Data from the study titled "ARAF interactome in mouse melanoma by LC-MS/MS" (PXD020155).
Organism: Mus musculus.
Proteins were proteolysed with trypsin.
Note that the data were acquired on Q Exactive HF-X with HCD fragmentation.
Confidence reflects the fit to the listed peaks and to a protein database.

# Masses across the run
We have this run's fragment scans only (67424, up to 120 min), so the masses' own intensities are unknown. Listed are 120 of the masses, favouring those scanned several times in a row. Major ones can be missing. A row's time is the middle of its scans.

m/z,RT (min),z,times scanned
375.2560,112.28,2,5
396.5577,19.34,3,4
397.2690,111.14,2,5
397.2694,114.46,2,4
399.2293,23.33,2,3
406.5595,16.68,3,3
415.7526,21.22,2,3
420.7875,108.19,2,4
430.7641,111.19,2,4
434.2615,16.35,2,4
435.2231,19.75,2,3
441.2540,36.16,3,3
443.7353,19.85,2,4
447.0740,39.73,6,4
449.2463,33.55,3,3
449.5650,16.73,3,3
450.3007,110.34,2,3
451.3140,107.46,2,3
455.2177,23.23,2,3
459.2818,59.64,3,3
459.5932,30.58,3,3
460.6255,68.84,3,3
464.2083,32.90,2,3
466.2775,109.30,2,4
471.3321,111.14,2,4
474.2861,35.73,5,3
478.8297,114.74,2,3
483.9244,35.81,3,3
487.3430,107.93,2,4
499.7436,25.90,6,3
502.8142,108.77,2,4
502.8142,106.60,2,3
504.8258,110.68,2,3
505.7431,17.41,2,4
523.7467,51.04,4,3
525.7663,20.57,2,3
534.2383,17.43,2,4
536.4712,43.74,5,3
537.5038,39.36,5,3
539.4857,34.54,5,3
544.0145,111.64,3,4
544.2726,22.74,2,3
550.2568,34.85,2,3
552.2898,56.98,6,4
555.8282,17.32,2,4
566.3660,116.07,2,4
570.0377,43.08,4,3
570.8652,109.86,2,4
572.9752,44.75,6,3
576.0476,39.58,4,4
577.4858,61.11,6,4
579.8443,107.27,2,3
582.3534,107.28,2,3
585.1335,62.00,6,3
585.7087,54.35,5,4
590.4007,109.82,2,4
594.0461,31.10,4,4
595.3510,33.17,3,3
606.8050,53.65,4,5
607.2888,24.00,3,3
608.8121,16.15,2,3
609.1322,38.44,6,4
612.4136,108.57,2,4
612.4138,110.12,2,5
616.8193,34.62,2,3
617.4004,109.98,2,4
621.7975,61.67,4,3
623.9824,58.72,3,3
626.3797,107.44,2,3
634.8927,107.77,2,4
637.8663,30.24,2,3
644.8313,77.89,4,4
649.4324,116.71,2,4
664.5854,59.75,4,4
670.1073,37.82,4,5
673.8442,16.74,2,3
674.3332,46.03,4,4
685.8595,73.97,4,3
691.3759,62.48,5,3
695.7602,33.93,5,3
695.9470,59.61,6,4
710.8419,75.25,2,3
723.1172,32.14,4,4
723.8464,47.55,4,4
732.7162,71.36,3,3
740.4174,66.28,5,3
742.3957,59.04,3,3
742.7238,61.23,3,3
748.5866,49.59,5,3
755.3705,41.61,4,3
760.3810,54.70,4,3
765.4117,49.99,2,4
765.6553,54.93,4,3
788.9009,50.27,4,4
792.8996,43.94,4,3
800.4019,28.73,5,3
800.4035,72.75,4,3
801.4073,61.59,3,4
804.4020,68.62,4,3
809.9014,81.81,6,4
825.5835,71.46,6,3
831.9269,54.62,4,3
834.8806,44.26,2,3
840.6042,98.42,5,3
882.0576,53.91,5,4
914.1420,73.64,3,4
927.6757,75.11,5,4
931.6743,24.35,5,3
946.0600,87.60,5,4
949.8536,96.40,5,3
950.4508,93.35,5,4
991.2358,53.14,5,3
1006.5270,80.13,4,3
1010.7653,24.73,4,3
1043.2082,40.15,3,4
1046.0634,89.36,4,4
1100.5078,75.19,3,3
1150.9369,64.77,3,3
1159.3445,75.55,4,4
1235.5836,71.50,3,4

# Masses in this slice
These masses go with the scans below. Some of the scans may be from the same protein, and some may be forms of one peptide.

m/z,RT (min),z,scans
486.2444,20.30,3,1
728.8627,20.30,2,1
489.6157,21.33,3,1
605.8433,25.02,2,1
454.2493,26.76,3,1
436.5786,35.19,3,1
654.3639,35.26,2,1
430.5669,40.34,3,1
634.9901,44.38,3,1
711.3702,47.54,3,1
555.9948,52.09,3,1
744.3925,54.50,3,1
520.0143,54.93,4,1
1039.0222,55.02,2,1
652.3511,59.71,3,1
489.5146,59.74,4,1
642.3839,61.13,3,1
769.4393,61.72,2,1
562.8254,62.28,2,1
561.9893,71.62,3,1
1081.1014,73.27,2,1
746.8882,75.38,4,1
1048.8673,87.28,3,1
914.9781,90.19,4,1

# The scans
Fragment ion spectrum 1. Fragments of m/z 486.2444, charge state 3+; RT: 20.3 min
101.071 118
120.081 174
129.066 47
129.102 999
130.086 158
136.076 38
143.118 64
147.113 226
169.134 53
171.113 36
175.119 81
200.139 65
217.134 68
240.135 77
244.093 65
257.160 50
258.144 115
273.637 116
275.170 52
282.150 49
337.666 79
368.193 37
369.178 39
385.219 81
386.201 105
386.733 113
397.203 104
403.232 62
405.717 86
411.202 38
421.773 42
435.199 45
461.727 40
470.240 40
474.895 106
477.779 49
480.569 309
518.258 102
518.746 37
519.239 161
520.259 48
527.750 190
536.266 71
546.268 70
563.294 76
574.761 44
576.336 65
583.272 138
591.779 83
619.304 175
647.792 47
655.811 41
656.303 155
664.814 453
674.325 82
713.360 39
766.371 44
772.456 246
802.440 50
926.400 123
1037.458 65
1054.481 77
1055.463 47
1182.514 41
Rank 1: KYRDQFTDQQK [99%]
Peak annotations:
129.102  y1-H2O
664.814  y10++
480.569  precursor-NH3+++
147.113  y1
527.750  b8++
619.304  y5
120.081  imm. F
519.239  b8-NH3++
130.086  y1-NH3
656.303  y10-NH3++
101.071  imm. Q
273.637  b4-NH3++
258.144  y2-NH3
386.201  y3-NH3
518.258  y4
591.779  b9++
674.325  b5-NH3
385.219  y3-H2O
337.666  b5-NH3++
563.294  b4
546.268  b4-NH3
244.093  int(DQ)
1037.458  b8-NH3
403.232  y3
275.170  y2
257.160  y2-H2O
282.150  b4++
435.199  int(YRD)
766.371  y6
655.811  b10++
470.240  b7++
461.727  b7-NH3++
411.202  b6-NH3++
136.076  imm. Y
518.746  b8-H2O++

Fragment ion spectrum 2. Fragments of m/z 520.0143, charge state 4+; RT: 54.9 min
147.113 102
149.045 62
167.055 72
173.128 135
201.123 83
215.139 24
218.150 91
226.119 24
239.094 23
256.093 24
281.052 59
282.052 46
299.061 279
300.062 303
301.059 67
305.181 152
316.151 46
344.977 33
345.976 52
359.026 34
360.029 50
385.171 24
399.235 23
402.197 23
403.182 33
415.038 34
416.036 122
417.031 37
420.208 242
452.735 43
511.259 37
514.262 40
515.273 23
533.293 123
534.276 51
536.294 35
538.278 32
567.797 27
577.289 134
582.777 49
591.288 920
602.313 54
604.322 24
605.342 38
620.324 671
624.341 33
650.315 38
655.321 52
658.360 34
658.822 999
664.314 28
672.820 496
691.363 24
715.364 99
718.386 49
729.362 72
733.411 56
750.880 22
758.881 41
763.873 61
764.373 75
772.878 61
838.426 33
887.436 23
Rank 1: LERDFSRYNYLSLDSAK [99%]
Peak annotations:
591.288  b9++
620.324  y6
672.820  b10++
420.208  y4
305.181  y3
533.293  y5
147.113  y1
218.150  y2
201.123  y2-NH3
764.373  b12-H2O++ M+1
729.362  b11++
772.878  b12++
763.873  b12-H2O++
733.411  y7
602.313  y6-H2O
655.321  y16+++
582.777  b9-NH3++
316.151  int(SLD)
452.735  b7++
514.262  b4
403.182  y4-NH3
215.139  a2
887.436  b7-NH3
402.197  y4-H2O
399.235  b3

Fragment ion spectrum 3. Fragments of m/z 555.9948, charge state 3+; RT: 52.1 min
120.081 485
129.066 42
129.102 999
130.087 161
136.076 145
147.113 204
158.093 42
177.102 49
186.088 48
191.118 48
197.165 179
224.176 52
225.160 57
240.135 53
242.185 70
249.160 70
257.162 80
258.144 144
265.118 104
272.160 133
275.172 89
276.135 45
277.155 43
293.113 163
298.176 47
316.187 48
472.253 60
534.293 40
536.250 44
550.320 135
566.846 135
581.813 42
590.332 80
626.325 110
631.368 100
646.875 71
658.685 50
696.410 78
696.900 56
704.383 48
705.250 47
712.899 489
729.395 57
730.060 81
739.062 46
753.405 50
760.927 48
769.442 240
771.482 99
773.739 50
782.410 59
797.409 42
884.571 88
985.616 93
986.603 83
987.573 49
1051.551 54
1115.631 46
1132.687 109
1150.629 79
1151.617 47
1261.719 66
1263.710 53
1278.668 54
Rank 1: KIYEFTLQRIVQK [99%]
Peak annotations:
129.102  y1-H2O
712.899  y11++
120.081  imm. F
769.442  y12++
147.113  y1
293.113  int(YE)
130.087  y1-NH3
136.076  imm. Y
258.144  y2-NH3
550.320  precursor-NH3+++
566.846  y9++
1132.687  y9
265.118  int(YE-CO)
631.368  y10++
771.482  y6
985.616  y8
275.172  y2
884.571  y7
590.332  b9++
257.162  y2-H2O
696.410  b11++
646.875  b10++
242.185  b2
249.160  int(IY-CO)
1261.719  y10
782.410  b6
225.160  b2-NH3
224.176  b2-H2O
760.927  y12-NH3++
704.383  y11-NH3++
277.155  int(IY)
581.813  b9-NH3++
534.293  b4

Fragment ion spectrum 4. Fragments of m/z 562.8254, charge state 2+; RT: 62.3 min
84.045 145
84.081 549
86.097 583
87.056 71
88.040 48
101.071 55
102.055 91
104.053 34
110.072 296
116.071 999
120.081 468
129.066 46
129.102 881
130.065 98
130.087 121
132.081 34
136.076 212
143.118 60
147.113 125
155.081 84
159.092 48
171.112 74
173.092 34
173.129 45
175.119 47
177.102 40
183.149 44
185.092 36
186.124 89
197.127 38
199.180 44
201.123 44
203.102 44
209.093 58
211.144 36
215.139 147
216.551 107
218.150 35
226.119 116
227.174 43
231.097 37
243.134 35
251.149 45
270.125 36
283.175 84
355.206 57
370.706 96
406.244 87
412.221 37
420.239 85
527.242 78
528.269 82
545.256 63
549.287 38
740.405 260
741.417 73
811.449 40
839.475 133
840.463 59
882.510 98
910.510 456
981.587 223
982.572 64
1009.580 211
Rank 1: NNRLLEVAVP [90%]
Peak annotations:
116.071  y1
86.097  imm. L/I
910.510  b8
740.405  b6
981.587  a9
1009.580  b9
215.139  y2
84.045  imm. E-H2O
839.475  b7
882.510  a8
370.706  b6++
102.055  imm. E
420.239  b7++
87.056  a1
197.127  y2-H2O

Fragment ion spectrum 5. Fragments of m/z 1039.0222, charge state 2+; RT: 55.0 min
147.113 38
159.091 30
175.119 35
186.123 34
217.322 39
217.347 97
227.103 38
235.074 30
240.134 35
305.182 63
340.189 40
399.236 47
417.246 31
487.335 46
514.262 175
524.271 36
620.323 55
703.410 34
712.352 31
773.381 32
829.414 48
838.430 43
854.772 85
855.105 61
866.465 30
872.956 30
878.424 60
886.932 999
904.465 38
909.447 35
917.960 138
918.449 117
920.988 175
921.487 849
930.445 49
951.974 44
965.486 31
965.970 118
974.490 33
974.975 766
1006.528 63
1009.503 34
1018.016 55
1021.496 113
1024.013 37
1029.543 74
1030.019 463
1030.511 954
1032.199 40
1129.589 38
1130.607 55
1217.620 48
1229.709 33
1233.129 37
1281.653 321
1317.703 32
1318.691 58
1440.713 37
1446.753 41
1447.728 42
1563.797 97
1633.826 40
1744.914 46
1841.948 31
Same neutral mass as scan 2, in a different charge state and at about the same time. Recurring here: that scan's b3, b4, y1, y3 and y6.
Rank 1: LERDFSRYNYLSLDSAK [99%]
Peak annotations:
886.932  b14++
1030.511  precursor-NH3++
1030.019  precursor-H2O++
514.262  b4
917.960  y15++
965.970  b16++
1563.797  y13
305.182  y3
878.424  b14-NH3++
620.323  y6
930.445  b15++
829.414  b13++
399.236  b3
904.465  b7
147.113  y1
909.447  y15-NH3++
773.381  y13-H2O++

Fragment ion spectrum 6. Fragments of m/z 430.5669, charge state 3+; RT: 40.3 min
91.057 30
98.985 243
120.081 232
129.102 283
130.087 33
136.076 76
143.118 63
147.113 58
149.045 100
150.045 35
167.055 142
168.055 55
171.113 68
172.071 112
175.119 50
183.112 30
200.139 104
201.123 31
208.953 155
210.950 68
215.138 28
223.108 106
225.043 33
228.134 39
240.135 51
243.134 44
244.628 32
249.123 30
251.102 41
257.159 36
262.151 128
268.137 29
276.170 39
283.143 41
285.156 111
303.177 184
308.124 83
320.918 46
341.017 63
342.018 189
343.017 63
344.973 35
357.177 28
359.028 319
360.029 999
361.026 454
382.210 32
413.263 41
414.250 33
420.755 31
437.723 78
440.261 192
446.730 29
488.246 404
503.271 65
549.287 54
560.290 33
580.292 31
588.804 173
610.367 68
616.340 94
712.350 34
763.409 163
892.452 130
Rank 1: LGNIEFKPESR [99%]
Peak annotations:
488.246  y4
120.081  imm. F
588.804  y10++
763.409  y6
892.452  y7
262.151  y2
285.156  b3
616.340  y5
437.723  y7-H2O++
171.113  b2
503.271  y8++
143.118  a2
549.287  b10-H2O++
175.119  y1
257.159  a3
560.290  y9++
382.210  y6++
244.628  y4++
580.292  y10-NH3++
446.730  y7++
357.177  int(NIE)

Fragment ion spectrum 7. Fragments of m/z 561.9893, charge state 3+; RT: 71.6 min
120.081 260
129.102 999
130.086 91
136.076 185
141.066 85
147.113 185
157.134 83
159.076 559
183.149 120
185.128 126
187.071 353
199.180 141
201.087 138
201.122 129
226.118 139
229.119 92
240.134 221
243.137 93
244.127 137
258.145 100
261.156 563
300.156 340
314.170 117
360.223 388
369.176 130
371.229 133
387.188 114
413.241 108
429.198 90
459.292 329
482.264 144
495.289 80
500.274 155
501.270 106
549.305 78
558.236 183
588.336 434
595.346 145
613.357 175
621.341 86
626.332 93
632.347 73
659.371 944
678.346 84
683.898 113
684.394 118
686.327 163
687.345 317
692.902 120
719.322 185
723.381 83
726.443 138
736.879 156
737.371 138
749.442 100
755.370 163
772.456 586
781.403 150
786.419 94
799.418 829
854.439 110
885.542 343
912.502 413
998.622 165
Rank 1: DAIEEKIIIAEVVNK [99%]
Peak annotations:
129.102  y1-H2O
659.371  y6
799.418  b7
772.456  y7
261.156  y2
159.076  a2
588.336  y5
912.502  b8
360.223  y3
187.071  b2
885.542  y8
300.156  b3
459.292  y4
240.134  int(EK-H2O)
147.113  y1
558.236  b5
998.622  y9
686.327  b6
500.274  int(IEEK)
781.403  b7-H2O
201.087  int(AE)
244.127  y2-NH3
371.229  int(EKI)
369.176  int(EEK-H2O)
201.122  int(EV-CO)
185.128  int(AI)
692.902  y12++
684.394  y12-NH3++
314.170  int(AIE)
387.188  int(EEK)
683.898  y12-H2O++
413.241  int(IAEV)
258.145  int(EK)
749.442  y13++
229.119  int(EV)
130.086  y1-NH3
429.198  b4
157.134  int(AI-CO)

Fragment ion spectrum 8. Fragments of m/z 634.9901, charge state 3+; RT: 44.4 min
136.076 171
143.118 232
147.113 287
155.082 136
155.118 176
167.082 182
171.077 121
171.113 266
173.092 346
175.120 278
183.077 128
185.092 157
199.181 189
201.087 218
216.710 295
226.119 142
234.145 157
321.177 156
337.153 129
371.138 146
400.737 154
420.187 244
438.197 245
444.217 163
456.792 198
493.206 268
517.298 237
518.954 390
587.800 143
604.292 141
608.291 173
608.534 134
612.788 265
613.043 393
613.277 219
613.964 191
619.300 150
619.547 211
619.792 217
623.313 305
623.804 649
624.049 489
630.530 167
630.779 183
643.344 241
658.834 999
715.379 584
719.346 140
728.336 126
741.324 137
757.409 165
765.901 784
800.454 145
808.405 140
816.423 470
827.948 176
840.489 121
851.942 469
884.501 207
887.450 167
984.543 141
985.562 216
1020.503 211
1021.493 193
Rank 1: EAATTIAAYWHGTQARR [99%]
Peak annotations:
658.834  y11++
765.901  y13++
715.379  y12++
816.423  y14++
851.942  y15++
173.092  a2
623.313  y10++
175.120  y1
201.087  b2
608.291  b11++
136.076  imm. Y
887.450  y16++
587.800  y9++
808.405  y7-NH3
183.077  b2-H2O

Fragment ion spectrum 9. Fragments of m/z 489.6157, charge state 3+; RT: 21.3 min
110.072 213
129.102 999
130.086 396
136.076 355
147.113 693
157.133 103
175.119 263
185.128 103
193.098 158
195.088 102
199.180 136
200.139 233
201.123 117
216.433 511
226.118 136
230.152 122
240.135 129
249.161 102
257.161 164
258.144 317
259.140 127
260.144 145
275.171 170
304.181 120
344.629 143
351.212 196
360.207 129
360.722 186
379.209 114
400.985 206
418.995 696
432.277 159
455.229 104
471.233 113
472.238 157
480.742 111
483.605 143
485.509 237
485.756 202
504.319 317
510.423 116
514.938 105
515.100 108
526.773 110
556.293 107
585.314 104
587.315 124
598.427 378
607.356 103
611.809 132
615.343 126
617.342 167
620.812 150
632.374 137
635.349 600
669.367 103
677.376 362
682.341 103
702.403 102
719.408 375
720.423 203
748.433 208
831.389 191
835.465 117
Rank 1: LYRTTLSQTKQK [99%]
Peak annotations:
129.102  y1-H2O
147.113  y1
635.349  b5
130.086  y1-NH3
719.408  y6
677.376  y11++
136.076  imm. Y
258.144  y2-NH3
504.319  y4
748.433  b6
275.171  y2
617.342  b5-H2O
257.161  y2-H2O
483.605  precursor-H2O+++
632.374  y5
360.207  y6++
259.140  b2-H2O
615.343  y5-NH3
835.465  b7
607.356  a5
249.161  a2

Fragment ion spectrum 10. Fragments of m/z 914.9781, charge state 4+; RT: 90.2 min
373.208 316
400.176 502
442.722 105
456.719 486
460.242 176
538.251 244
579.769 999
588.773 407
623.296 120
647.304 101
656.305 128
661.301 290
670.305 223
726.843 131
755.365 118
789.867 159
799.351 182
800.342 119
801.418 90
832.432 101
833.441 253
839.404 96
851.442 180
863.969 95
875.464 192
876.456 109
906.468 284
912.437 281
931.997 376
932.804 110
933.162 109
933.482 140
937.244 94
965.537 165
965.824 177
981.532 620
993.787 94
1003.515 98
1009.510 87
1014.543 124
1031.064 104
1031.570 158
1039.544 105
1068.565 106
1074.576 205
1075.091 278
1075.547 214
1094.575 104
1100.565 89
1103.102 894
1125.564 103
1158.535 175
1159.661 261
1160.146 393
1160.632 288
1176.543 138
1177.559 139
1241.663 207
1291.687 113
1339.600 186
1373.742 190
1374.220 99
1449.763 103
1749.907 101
Rank 1: RFDHNEIYTYIGSVVISVNPYRSLPIYSPEK [99%]
Peak annotations:
579.769  b9-H2O++
1103.102  y20++
981.532  y17++
400.176  b6++
456.719  b7++
588.773  b9++
931.997  y16++
373.208  y3
661.301  b10-H2O++
912.437  b7
1159.661  y21++
833.441  y7
538.251  b8++
670.305  b5
1074.576  y19++
875.464  y15++
1339.600  b10
799.351  b6
460.242  y4
1158.535  b9-H2O
789.867  b13-H2O++
1031.570  y18++ M+1
1176.543  b9
726.843  b11++
623.296  y5
755.365  b12++
1291.687  y23++
1094.575  y20-NH3++
1031.064  y18++
1449.763  y12
1749.907  y15
839.404  b14-H2O++

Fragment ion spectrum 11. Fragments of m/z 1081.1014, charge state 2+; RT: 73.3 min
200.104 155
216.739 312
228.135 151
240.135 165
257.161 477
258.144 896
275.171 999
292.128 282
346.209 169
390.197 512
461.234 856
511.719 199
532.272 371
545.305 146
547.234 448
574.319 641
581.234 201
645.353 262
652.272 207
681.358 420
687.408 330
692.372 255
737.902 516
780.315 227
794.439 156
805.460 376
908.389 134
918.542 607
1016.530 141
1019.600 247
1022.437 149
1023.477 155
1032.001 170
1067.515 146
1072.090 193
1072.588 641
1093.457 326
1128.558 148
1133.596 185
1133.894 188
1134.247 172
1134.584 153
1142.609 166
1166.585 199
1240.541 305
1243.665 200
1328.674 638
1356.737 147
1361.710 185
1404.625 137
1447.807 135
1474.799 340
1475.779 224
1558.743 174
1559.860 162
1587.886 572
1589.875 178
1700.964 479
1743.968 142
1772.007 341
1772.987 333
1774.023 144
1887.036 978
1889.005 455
Rank 1: STSRIFLLTNNNLLLADQK [99%]
Peak annotations:
275.171  y2
1887.036  b17
258.144  y2-NH3
461.234  y4
574.319  y5
1072.588  precursor-NH3++
918.542  b8
1587.886  b14
737.902  b13++
390.197  y3
1700.964  b15
257.161  y2-H2O
681.358  b12++
805.460  b7
1772.007  b16
1474.799  b13
687.408  y6
692.372  b6
1019.600  b9
1243.665  y11
1072.090  precursor-H2O++
1361.710  b12
1142.609  y10
794.439  b14++
228.135  int(NL)
1356.737  y12
545.305  b5

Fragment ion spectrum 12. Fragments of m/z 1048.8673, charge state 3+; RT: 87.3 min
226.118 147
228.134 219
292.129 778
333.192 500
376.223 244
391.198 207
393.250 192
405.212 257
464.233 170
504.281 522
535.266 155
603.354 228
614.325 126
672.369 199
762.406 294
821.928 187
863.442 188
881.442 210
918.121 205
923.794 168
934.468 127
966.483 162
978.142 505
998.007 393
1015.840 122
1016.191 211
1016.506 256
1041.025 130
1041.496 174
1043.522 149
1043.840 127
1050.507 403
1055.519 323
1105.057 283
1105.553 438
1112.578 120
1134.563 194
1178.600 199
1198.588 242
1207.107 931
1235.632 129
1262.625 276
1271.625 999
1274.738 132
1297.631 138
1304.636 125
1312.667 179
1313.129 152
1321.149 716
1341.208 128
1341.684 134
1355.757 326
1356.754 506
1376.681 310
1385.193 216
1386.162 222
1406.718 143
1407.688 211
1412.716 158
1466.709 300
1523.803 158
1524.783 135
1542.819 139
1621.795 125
Rank 1: VLYQVEGFVDKNNDLLYRDLSQAMWK [99%]
Peak annotations:
1271.625  y21++
1207.107  y20++
292.129  int(YQ)
1321.149  y22++
504.281  b4
978.142  y24+++
333.192  y2
1105.553  y18++ M+1
998.007  y16++
1055.519  y17++
1376.681  y23-NH3++
1466.709  y24++
762.406  y12++
1105.057  y18++
1262.625  y21-H2O++
405.212  int(LYQ)
376.223  b3
1198.588  y20-NH3++
603.354  b5
228.134  int(QV)
1385.193  y23++
391.198  int(YQV)
1178.600  y19++
1134.563  y9
863.442  y7
1312.667  y22-NH3++
464.233  y3
923.794  y23+++
1523.803  y12
535.266  y4
1406.718  b24++
1297.631  y10
1341.208  b23++
1621.795  b14
1015.840  y25+++

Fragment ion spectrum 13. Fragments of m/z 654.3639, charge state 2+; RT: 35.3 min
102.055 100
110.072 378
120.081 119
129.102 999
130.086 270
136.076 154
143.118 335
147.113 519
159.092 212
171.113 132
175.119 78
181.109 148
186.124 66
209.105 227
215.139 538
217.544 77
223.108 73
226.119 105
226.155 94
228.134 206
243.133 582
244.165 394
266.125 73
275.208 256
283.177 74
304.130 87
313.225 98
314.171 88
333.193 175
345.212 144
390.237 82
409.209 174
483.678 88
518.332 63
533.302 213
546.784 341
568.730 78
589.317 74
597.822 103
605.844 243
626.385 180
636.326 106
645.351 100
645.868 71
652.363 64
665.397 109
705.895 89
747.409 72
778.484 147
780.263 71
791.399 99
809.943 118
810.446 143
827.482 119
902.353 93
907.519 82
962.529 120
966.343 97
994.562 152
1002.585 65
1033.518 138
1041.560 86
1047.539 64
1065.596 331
Rank 1: LEASELFKDKK [99%]
Peak annotations:
129.102  y1-H2O
243.133  b2
215.139  a2
147.113  y1
1065.596  y9
130.086  y1-NH3
275.208  y2
533.302  y9++
994.562  y8
778.484  y6
1033.518  b9
120.081  imm. F
665.397  y5
597.822  y10++
102.055  imm. E
645.351  precursor-H2O++
314.171  b3
390.237  y3
907.519  y7
589.317  y10-NH3++
518.332  y4

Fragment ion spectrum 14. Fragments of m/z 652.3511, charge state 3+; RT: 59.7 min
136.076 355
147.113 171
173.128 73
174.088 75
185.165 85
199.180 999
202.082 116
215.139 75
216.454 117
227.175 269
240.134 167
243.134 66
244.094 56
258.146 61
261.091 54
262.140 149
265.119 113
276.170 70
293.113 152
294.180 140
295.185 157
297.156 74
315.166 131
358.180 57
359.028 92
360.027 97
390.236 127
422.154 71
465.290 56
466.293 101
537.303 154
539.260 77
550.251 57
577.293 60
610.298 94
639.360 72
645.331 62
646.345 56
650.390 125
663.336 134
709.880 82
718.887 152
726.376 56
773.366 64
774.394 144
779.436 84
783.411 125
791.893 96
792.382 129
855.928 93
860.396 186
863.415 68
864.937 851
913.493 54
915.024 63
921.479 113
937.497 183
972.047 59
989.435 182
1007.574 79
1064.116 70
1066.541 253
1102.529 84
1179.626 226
Rank 1: LIYEEKLEASELFKDK [99%]
Peak annotations:
199.180  a2
864.937  y14++
136.076  imm. Y
227.175  b2
1066.541  y9
1179.626  y10
937.497  y8
147.113  y1
240.134  int(EK-H2O)
537.303  y4
293.113  int(YE)
718.887  y12++
262.140  y2
774.394  b13-H2O++
390.236  b3
650.390  y5
783.411  b13++
921.479  y15++
265.119  int(YE-CO)
855.928  y14-H2O++
779.436  y6
709.880  b12++
215.139  int(LE-CO)
422.154  int(YEE)
276.170  int(FK)
243.134  int(LE)
258.146  int(EK)
550.251  int(YEEK)
646.345  precursor-H2O+++
Likely interfering peptide: NSLESYAFNMK/2 at m/z 652.30, with b2 202.082, b3 315.166, y4 539.260, y5 610.298, y6 773.366, y7 860.396, y8 989.435, y9 1102.529

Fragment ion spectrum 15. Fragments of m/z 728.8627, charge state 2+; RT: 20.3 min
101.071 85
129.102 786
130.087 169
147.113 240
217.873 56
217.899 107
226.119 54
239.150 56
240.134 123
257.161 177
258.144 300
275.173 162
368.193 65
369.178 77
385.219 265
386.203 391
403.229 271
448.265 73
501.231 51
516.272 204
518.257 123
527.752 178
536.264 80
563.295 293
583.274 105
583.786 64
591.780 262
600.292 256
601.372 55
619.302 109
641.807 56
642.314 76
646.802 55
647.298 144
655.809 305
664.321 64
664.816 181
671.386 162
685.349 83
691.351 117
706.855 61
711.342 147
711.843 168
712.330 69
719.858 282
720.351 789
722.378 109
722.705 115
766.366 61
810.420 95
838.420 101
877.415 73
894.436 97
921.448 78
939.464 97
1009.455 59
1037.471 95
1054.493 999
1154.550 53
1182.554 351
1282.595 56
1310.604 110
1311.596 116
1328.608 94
The same neutral mass as scan 1, at another charge and at about the same time. Shared peaks include that scan's b10++, y1, y2, y3, y4, y5, y6 and y10++.
Rank 1: KYRDQFTDQQK [99%]
Peak annotations:
1054.493  b8
720.351  precursor-NH3++
129.102  y1-H2O
386.203  y3-NH3
1182.554  b9
655.809  b10++
258.144  y2-NH3
563.295  b4
719.858  precursor-H2O++
403.229  y3
385.219  y3-H2O
591.780  b9++
147.113  y1
664.816  y10++
527.752  b8++
257.161  y2-H2O
130.087  y1-NH3
275.173  y2
647.298  b10-NH3++
518.257  y4
691.351  b5
1311.596  y10-NH3
1310.604  b10
619.302  y5
583.274  y9++
838.420  b6
894.436  y7
939.464  b7
1037.471  b8-NH3
810.420  a6
1328.608  y10
101.071  imm. Q
921.448  b7-H2O
877.415  y7-NH3
448.265  b3
766.366  y6
1009.455  y8
646.802  b10-H2O++
1154.550  a9
501.231  y4-NH3

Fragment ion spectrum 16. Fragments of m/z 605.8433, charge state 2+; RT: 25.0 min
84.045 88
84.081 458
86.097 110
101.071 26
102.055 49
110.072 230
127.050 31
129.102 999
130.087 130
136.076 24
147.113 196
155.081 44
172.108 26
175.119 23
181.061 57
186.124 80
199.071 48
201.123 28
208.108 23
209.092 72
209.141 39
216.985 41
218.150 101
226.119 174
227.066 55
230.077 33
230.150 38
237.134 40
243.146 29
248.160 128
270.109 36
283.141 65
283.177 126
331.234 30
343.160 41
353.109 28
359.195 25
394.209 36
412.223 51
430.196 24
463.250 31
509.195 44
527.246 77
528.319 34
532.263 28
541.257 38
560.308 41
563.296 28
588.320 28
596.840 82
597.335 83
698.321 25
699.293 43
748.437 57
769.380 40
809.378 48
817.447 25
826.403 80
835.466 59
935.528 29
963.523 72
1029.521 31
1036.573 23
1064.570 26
Against scan 9, this peptide measures about 256.15 Da lighter. Recurring here: scan 9's b6, b7 and y1. Shifted by that mass: scan 9's y4 to 248.160 (y2 here), y6 to 463.250 (y4 here).
Rank 1: LYRTTLSQTK [90%]
Peak annotations:
129.102  y1-H2O
84.081  imm. K-NH3
147.113  y1
130.087  y1-NH3
248.160  y2
86.097  imm. L/I
84.045  imm. Q-NH3
597.335  precursor-NH3++
596.840  precursor-H2O++
963.523  b8
835.466  b7
748.437  b6
230.150  y2-H2O
463.250  y4
935.528  a8
1064.570  b9
101.071  imm. Q
359.195  y3-NH3
136.076  imm. Y
1036.573  a9

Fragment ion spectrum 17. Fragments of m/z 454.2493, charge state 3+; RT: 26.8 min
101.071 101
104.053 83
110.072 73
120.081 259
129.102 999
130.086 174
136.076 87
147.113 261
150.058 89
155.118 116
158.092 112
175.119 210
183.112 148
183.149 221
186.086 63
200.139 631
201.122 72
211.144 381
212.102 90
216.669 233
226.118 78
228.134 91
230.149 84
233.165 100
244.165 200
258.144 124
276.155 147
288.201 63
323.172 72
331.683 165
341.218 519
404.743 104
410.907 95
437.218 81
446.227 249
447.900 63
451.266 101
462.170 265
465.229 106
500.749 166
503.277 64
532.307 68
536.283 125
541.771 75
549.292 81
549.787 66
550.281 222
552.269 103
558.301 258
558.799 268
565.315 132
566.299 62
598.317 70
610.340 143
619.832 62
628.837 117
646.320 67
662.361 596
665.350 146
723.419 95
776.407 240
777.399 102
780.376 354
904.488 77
Rank 1: NLQTKNPNYIR [99%]
Peak annotations:
200.139  a2
662.361  y5
558.799  y9-NH3++
558.301  y9-H2O++
776.407  y6
175.119  y1
331.683  y5++
565.315  y4
158.092  y1-NH3
101.071  imm. Q
451.266  y3
228.134  b2
136.076  imm. Y
904.488  y7
323.172  y5-NH3++
503.277  y8++
288.201  y2

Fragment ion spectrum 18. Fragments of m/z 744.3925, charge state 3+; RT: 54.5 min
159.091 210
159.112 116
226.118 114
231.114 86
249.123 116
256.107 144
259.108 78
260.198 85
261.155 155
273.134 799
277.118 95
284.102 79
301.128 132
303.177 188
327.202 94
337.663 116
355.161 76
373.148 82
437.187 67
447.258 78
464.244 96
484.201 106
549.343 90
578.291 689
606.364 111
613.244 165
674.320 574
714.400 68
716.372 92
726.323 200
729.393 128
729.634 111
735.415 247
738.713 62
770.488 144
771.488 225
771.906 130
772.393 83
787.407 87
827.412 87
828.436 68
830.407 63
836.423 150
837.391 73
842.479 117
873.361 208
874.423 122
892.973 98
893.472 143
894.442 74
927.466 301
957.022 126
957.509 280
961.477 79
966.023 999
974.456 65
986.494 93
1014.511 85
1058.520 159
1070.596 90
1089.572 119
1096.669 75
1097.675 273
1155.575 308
Rank 1: NWPSRPYLFLDSTHKELK [90%]
Peak annotations:
966.023  y16++
273.134  a2
957.509  y8
159.091  imm. W
301.128  b2
957.022  y16-H2O++
842.479  y7
986.494  b16++
1070.596  y9
787.407  y13-NH3++
1014.511  b8
260.198  y2
284.102  b2-NH3
714.400  int(PSRPYL)
738.713  precursor-NH3+++

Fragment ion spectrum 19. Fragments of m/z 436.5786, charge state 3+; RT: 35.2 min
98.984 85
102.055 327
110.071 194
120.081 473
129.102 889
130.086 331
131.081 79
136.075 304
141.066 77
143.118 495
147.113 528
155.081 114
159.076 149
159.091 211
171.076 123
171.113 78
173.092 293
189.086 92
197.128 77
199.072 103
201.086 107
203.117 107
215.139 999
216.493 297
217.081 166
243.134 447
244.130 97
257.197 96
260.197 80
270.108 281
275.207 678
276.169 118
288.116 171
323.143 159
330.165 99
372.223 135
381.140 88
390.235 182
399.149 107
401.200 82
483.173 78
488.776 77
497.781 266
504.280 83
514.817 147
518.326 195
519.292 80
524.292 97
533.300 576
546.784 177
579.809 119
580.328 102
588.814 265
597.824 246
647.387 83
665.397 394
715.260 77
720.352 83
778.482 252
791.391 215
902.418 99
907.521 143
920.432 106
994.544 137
Same neutral mass as scan 13, in a different charge state and at about the same time. Shared peaks include that scan's y2, y3, y4, y5, y6, y7, y9++ and y10++.
Rank 1: LEASELFKDKK [99%]
Peak annotations:
215.139  a2
129.102  y1-H2O
275.207  y2
533.300  y9++
147.113  y1
120.081  imm. F
243.134  b2
665.397  y5
130.086  y1-NH3
102.055  imm. E
173.092  int(EA-CO)
270.108  int(EAS-H2O)
497.781  y8++
588.814  y10-H2O++
778.482  y6
597.824  y10++
518.326  y4
390.235  y3
288.116  int(EAS)
217.081  int(SE)
159.076  int(AS)
907.521  y7
372.223  y3-H2O
276.169  int(FK)
201.086  int(EA)
199.072  int(SE-H2O)
330.165  int(SEL)
524.292  y9-H2O++
244.130  int(KD)
257.197  y2-H2O
189.086  int(SE-CO)
647.387  y5-H2O
504.280  int(LFKD)
401.200  b4
519.292  int(FKDK)
131.081  int(AS-CO)
488.776  y8-H2O++
141.066  int(AS-H2O)

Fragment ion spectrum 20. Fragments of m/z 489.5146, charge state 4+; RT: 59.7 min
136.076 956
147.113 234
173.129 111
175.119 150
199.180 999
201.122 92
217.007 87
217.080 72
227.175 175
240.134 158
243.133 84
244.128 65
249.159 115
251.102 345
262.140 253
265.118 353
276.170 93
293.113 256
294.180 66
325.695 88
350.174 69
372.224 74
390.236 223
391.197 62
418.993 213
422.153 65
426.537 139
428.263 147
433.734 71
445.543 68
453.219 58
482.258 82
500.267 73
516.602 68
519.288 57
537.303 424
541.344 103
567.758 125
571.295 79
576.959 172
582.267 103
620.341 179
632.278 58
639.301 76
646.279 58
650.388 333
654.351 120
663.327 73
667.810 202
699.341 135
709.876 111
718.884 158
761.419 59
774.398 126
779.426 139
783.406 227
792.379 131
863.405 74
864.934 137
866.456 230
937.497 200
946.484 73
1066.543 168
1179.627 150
Same neutral mass as scan 14, at another charge and at about the same time. Shared peaks include that scan's y4, y5, y6, y8, y9, y10, y12++ and y14++.
Rank 1: LIYEEKLEASELFKDK [99%]
Peak annotations:
199.180  a2
136.076  imm. Y
537.303  y4
265.118  int(YE-CO)
650.388  y5
293.113  int(YE)
262.140  y2
147.113  y1
866.456  y7
783.406  b13++
390.236  b3
937.497  y8
227.175  b2
576.959  y14+++
1066.543  y9
718.884  y12++
1179.627  y10
779.426  y6
864.934  y14++
774.398  b13-H2O++
654.351  y11++
709.876  b12++
276.170  int(FK)
325.695  y5++
243.133  int(LE)
372.224  b3-H2O
500.267  int(EEKL)
217.080  int(SE)
433.734  y7++
244.128  y2-H2O
422.153  int(YEE)
391.197  int(FKD)
761.419  y6-H2O
519.288  b4

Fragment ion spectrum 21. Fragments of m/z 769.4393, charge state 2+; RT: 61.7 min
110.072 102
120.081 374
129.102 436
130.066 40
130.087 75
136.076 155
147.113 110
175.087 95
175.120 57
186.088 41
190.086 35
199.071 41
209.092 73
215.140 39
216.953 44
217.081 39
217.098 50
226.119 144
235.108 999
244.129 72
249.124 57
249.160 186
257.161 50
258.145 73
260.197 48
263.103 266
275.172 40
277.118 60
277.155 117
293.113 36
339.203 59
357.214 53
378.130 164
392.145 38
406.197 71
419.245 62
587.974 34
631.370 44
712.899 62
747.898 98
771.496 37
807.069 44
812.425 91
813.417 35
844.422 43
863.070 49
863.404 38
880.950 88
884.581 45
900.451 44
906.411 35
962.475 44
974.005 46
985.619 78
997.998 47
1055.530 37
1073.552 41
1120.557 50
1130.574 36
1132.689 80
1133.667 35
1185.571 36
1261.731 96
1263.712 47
Against scan 3, the neutral mass is about 128.10 Da lighter. Recurring here: that scan's y1, y2, y7, y8, y9, y10, y10++ and y11++. Shifted by that mass: scan 3's b4 to 406.197 (b3 here).
Rank 1: IYEFTLQRIVQK [99%]
Peak annotations:
129.102  y1-H2O
120.081  imm. F
249.160  a2
136.076  imm. Y
277.155  b2
147.113  y1
1261.731  y10
1132.689  y9
985.619  y8
130.087  y1-NH3
258.145  y2-NH3
406.197  b3
712.899  y11++
357.214  y3-NH3
257.161  y2-H2O
1263.712  b10
884.581  y7
631.370  y10++
275.172  y2

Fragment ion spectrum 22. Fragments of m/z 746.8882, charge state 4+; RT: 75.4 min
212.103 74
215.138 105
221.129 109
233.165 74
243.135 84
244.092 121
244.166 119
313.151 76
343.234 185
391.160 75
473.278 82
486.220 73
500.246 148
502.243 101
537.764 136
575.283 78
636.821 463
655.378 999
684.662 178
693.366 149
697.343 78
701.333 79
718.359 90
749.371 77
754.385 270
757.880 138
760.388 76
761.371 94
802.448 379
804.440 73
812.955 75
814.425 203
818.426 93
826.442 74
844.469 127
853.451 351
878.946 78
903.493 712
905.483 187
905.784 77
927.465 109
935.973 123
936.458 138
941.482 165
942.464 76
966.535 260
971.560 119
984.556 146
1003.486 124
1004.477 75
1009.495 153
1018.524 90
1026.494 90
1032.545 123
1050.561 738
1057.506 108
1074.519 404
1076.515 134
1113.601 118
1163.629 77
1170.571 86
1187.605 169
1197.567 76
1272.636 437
Rank 1: GPARSGVEVLFNELEIPVEEHSFGRSK isolated at M+1 [90%]
Peak annotations:
636.821  y11++
1272.636  y11
853.451  b9
754.385  b8
966.535  b10
814.425  y14++
1009.495  y17++
693.366  y12++
757.880  y13++
1076.515  y9
935.973  y16++
1113.601  b11
927.465  y16-NH3++
818.426  y7
878.946  y15++
749.371  y13-NH3++
391.160  int(FNE)
486.220  int(NELE)

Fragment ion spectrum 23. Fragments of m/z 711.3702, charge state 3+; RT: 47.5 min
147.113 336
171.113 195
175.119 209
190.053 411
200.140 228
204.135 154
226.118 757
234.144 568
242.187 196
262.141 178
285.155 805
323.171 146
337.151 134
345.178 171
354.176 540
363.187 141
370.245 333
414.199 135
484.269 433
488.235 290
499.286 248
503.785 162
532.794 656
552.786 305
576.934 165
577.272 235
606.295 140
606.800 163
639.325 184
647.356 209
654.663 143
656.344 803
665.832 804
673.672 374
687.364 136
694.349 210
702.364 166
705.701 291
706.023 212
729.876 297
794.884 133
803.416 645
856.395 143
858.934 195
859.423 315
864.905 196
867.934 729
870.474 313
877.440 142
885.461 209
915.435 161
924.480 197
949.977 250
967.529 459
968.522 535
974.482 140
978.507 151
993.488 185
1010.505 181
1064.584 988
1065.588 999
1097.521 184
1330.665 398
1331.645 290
Against scan 6, the neutral mass is about 842.41 Da heavier. Shared peaks include that scan's b2 and b3. Moved by the same mass, divided by the ion's charge: scan 6's y4 to 1330.665 (y12 here), y4++ to 665.832 (y12++ here), y6++ to 803.416 (y14++ here), y7++ to 867.934 (y15++ here), y8++ to 924.480 (y16++ here).
Rank 1: LGNIEFKPESRVNGLDESK [99%]
Peak annotations:
285.155  b3
665.832  y12++
656.344  b6-H2O
867.934  y15++
803.416  y14++
234.144  y2
1330.665  y12
673.672  y18+++
147.113  y1
859.423  y15-NH3++
552.786  y10++
729.876  y13++
705.701  precursor-NH3+++
949.977  b17++
885.461  b16++
924.480  y16++
858.934  y15-H2O++
171.113  b2
345.178  y3-H2O
363.187  y3
414.199  int(GNIE)

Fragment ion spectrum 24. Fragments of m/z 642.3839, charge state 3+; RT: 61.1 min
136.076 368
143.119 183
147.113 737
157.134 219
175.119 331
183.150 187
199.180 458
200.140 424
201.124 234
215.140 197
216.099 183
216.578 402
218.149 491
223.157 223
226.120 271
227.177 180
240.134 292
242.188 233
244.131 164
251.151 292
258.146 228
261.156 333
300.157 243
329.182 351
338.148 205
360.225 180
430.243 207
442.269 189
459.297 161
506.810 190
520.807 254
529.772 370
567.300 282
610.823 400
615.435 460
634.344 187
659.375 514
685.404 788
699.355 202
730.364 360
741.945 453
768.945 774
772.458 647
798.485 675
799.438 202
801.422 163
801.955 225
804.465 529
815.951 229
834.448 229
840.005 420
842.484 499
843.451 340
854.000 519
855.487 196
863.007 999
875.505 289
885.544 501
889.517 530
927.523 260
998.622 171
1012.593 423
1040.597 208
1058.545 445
Compared with scan 7, the neutral mass is about 241.18 Da heavier. Recurring here: that scan's y1, y2, y3, y4, y6, y7, y8 and y9. Moved by the same mass: that scan's b6 to 927.523 (b8 here), b7 to 1040.597 (b9 here).
Rank 1: LKDAIEEKIIIAEVVNK [99%]
Peak annotations:
147.113  y1
772.458  y7
659.375  y6
885.544  y8
842.484  y15++
261.156  y2
927.523  b8
520.807  b9++
300.157  int(DAI)
242.188  b2
1040.597  b9
442.269  y4-NH3
360.225  y3
998.622  y9
244.131  y2-NH3
459.297  y4

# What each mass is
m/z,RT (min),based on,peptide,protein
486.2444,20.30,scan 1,KYRDQFTDQQK,Myo1b
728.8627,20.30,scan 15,KYRDQFTDQQK,Myo1b
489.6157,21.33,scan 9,LYRTTLSQTKQK,Myo1b
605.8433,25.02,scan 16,LYRTTLSQTK,Myo1b
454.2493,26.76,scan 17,NLQTKNPNYIR,Myo1b
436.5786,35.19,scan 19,LEASELFKDKK,Myo1b
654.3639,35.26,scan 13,LEASELFKDKK,Myo1b
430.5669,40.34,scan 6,LGNIEFKPESR,Myo1b
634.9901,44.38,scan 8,EAATTIAAYWHGTQARR,Myo1b
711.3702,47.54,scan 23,LGNIEFKPESRVNGLDESK,Myo1b
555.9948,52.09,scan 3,KIYEFTLQRIVQK,Myo1b
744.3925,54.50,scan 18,NWPSRPYLFLDSTHKELK,Myo1b
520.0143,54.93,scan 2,LERDFSRYNYLSLDSAK,Myo1b
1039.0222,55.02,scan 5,LERDFSRYNYLSLDSAK,Myo1b
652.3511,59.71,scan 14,LIYEEKLEASELFKDK,Myo1b
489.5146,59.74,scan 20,LIYEEKLEASELFKDK,Myo1b
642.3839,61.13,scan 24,LKDAIEEKIIIAEVVNK,Myo1b
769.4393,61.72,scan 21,IYEFTLQRIVQK,Myo1b
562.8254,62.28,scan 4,NNRLLEVAVP,Myo1b
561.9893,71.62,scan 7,DAIEEKIIIAEVVNK,Myo1b
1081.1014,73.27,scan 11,STSRIFLLTNNNLLLADQK,Myo1b
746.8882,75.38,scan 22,GPARSGVEVLFNELEIPVEEHSFGRSK isolated at M+1,Myo1b
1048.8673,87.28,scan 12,VLYQVEGFVDKNNDLLYRDLSQAMWK,Myo1b
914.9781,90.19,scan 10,RFDHNEIYTYIGSVVISVNPYRSLPIYSPEK,Myo1b

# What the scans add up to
- Scans 1, 2, 3, 4, 5, 6, 7, 8, 9, 10, 11, 12, 13, 14, 15, 16, 17, 18, 19, 20, 21, 22, 23 and 24: 20 peptides of Unconventional myosin-Ib (Myo1b, P46735). These scans cover residues 38-68, 225-241, 281-299, 519-544, 584-594, 658-684, 781-797, 839-851, 869-886, 896-923, 950-966, 974-992, 1048-1059 and 1098-1107 of its 1107 residues.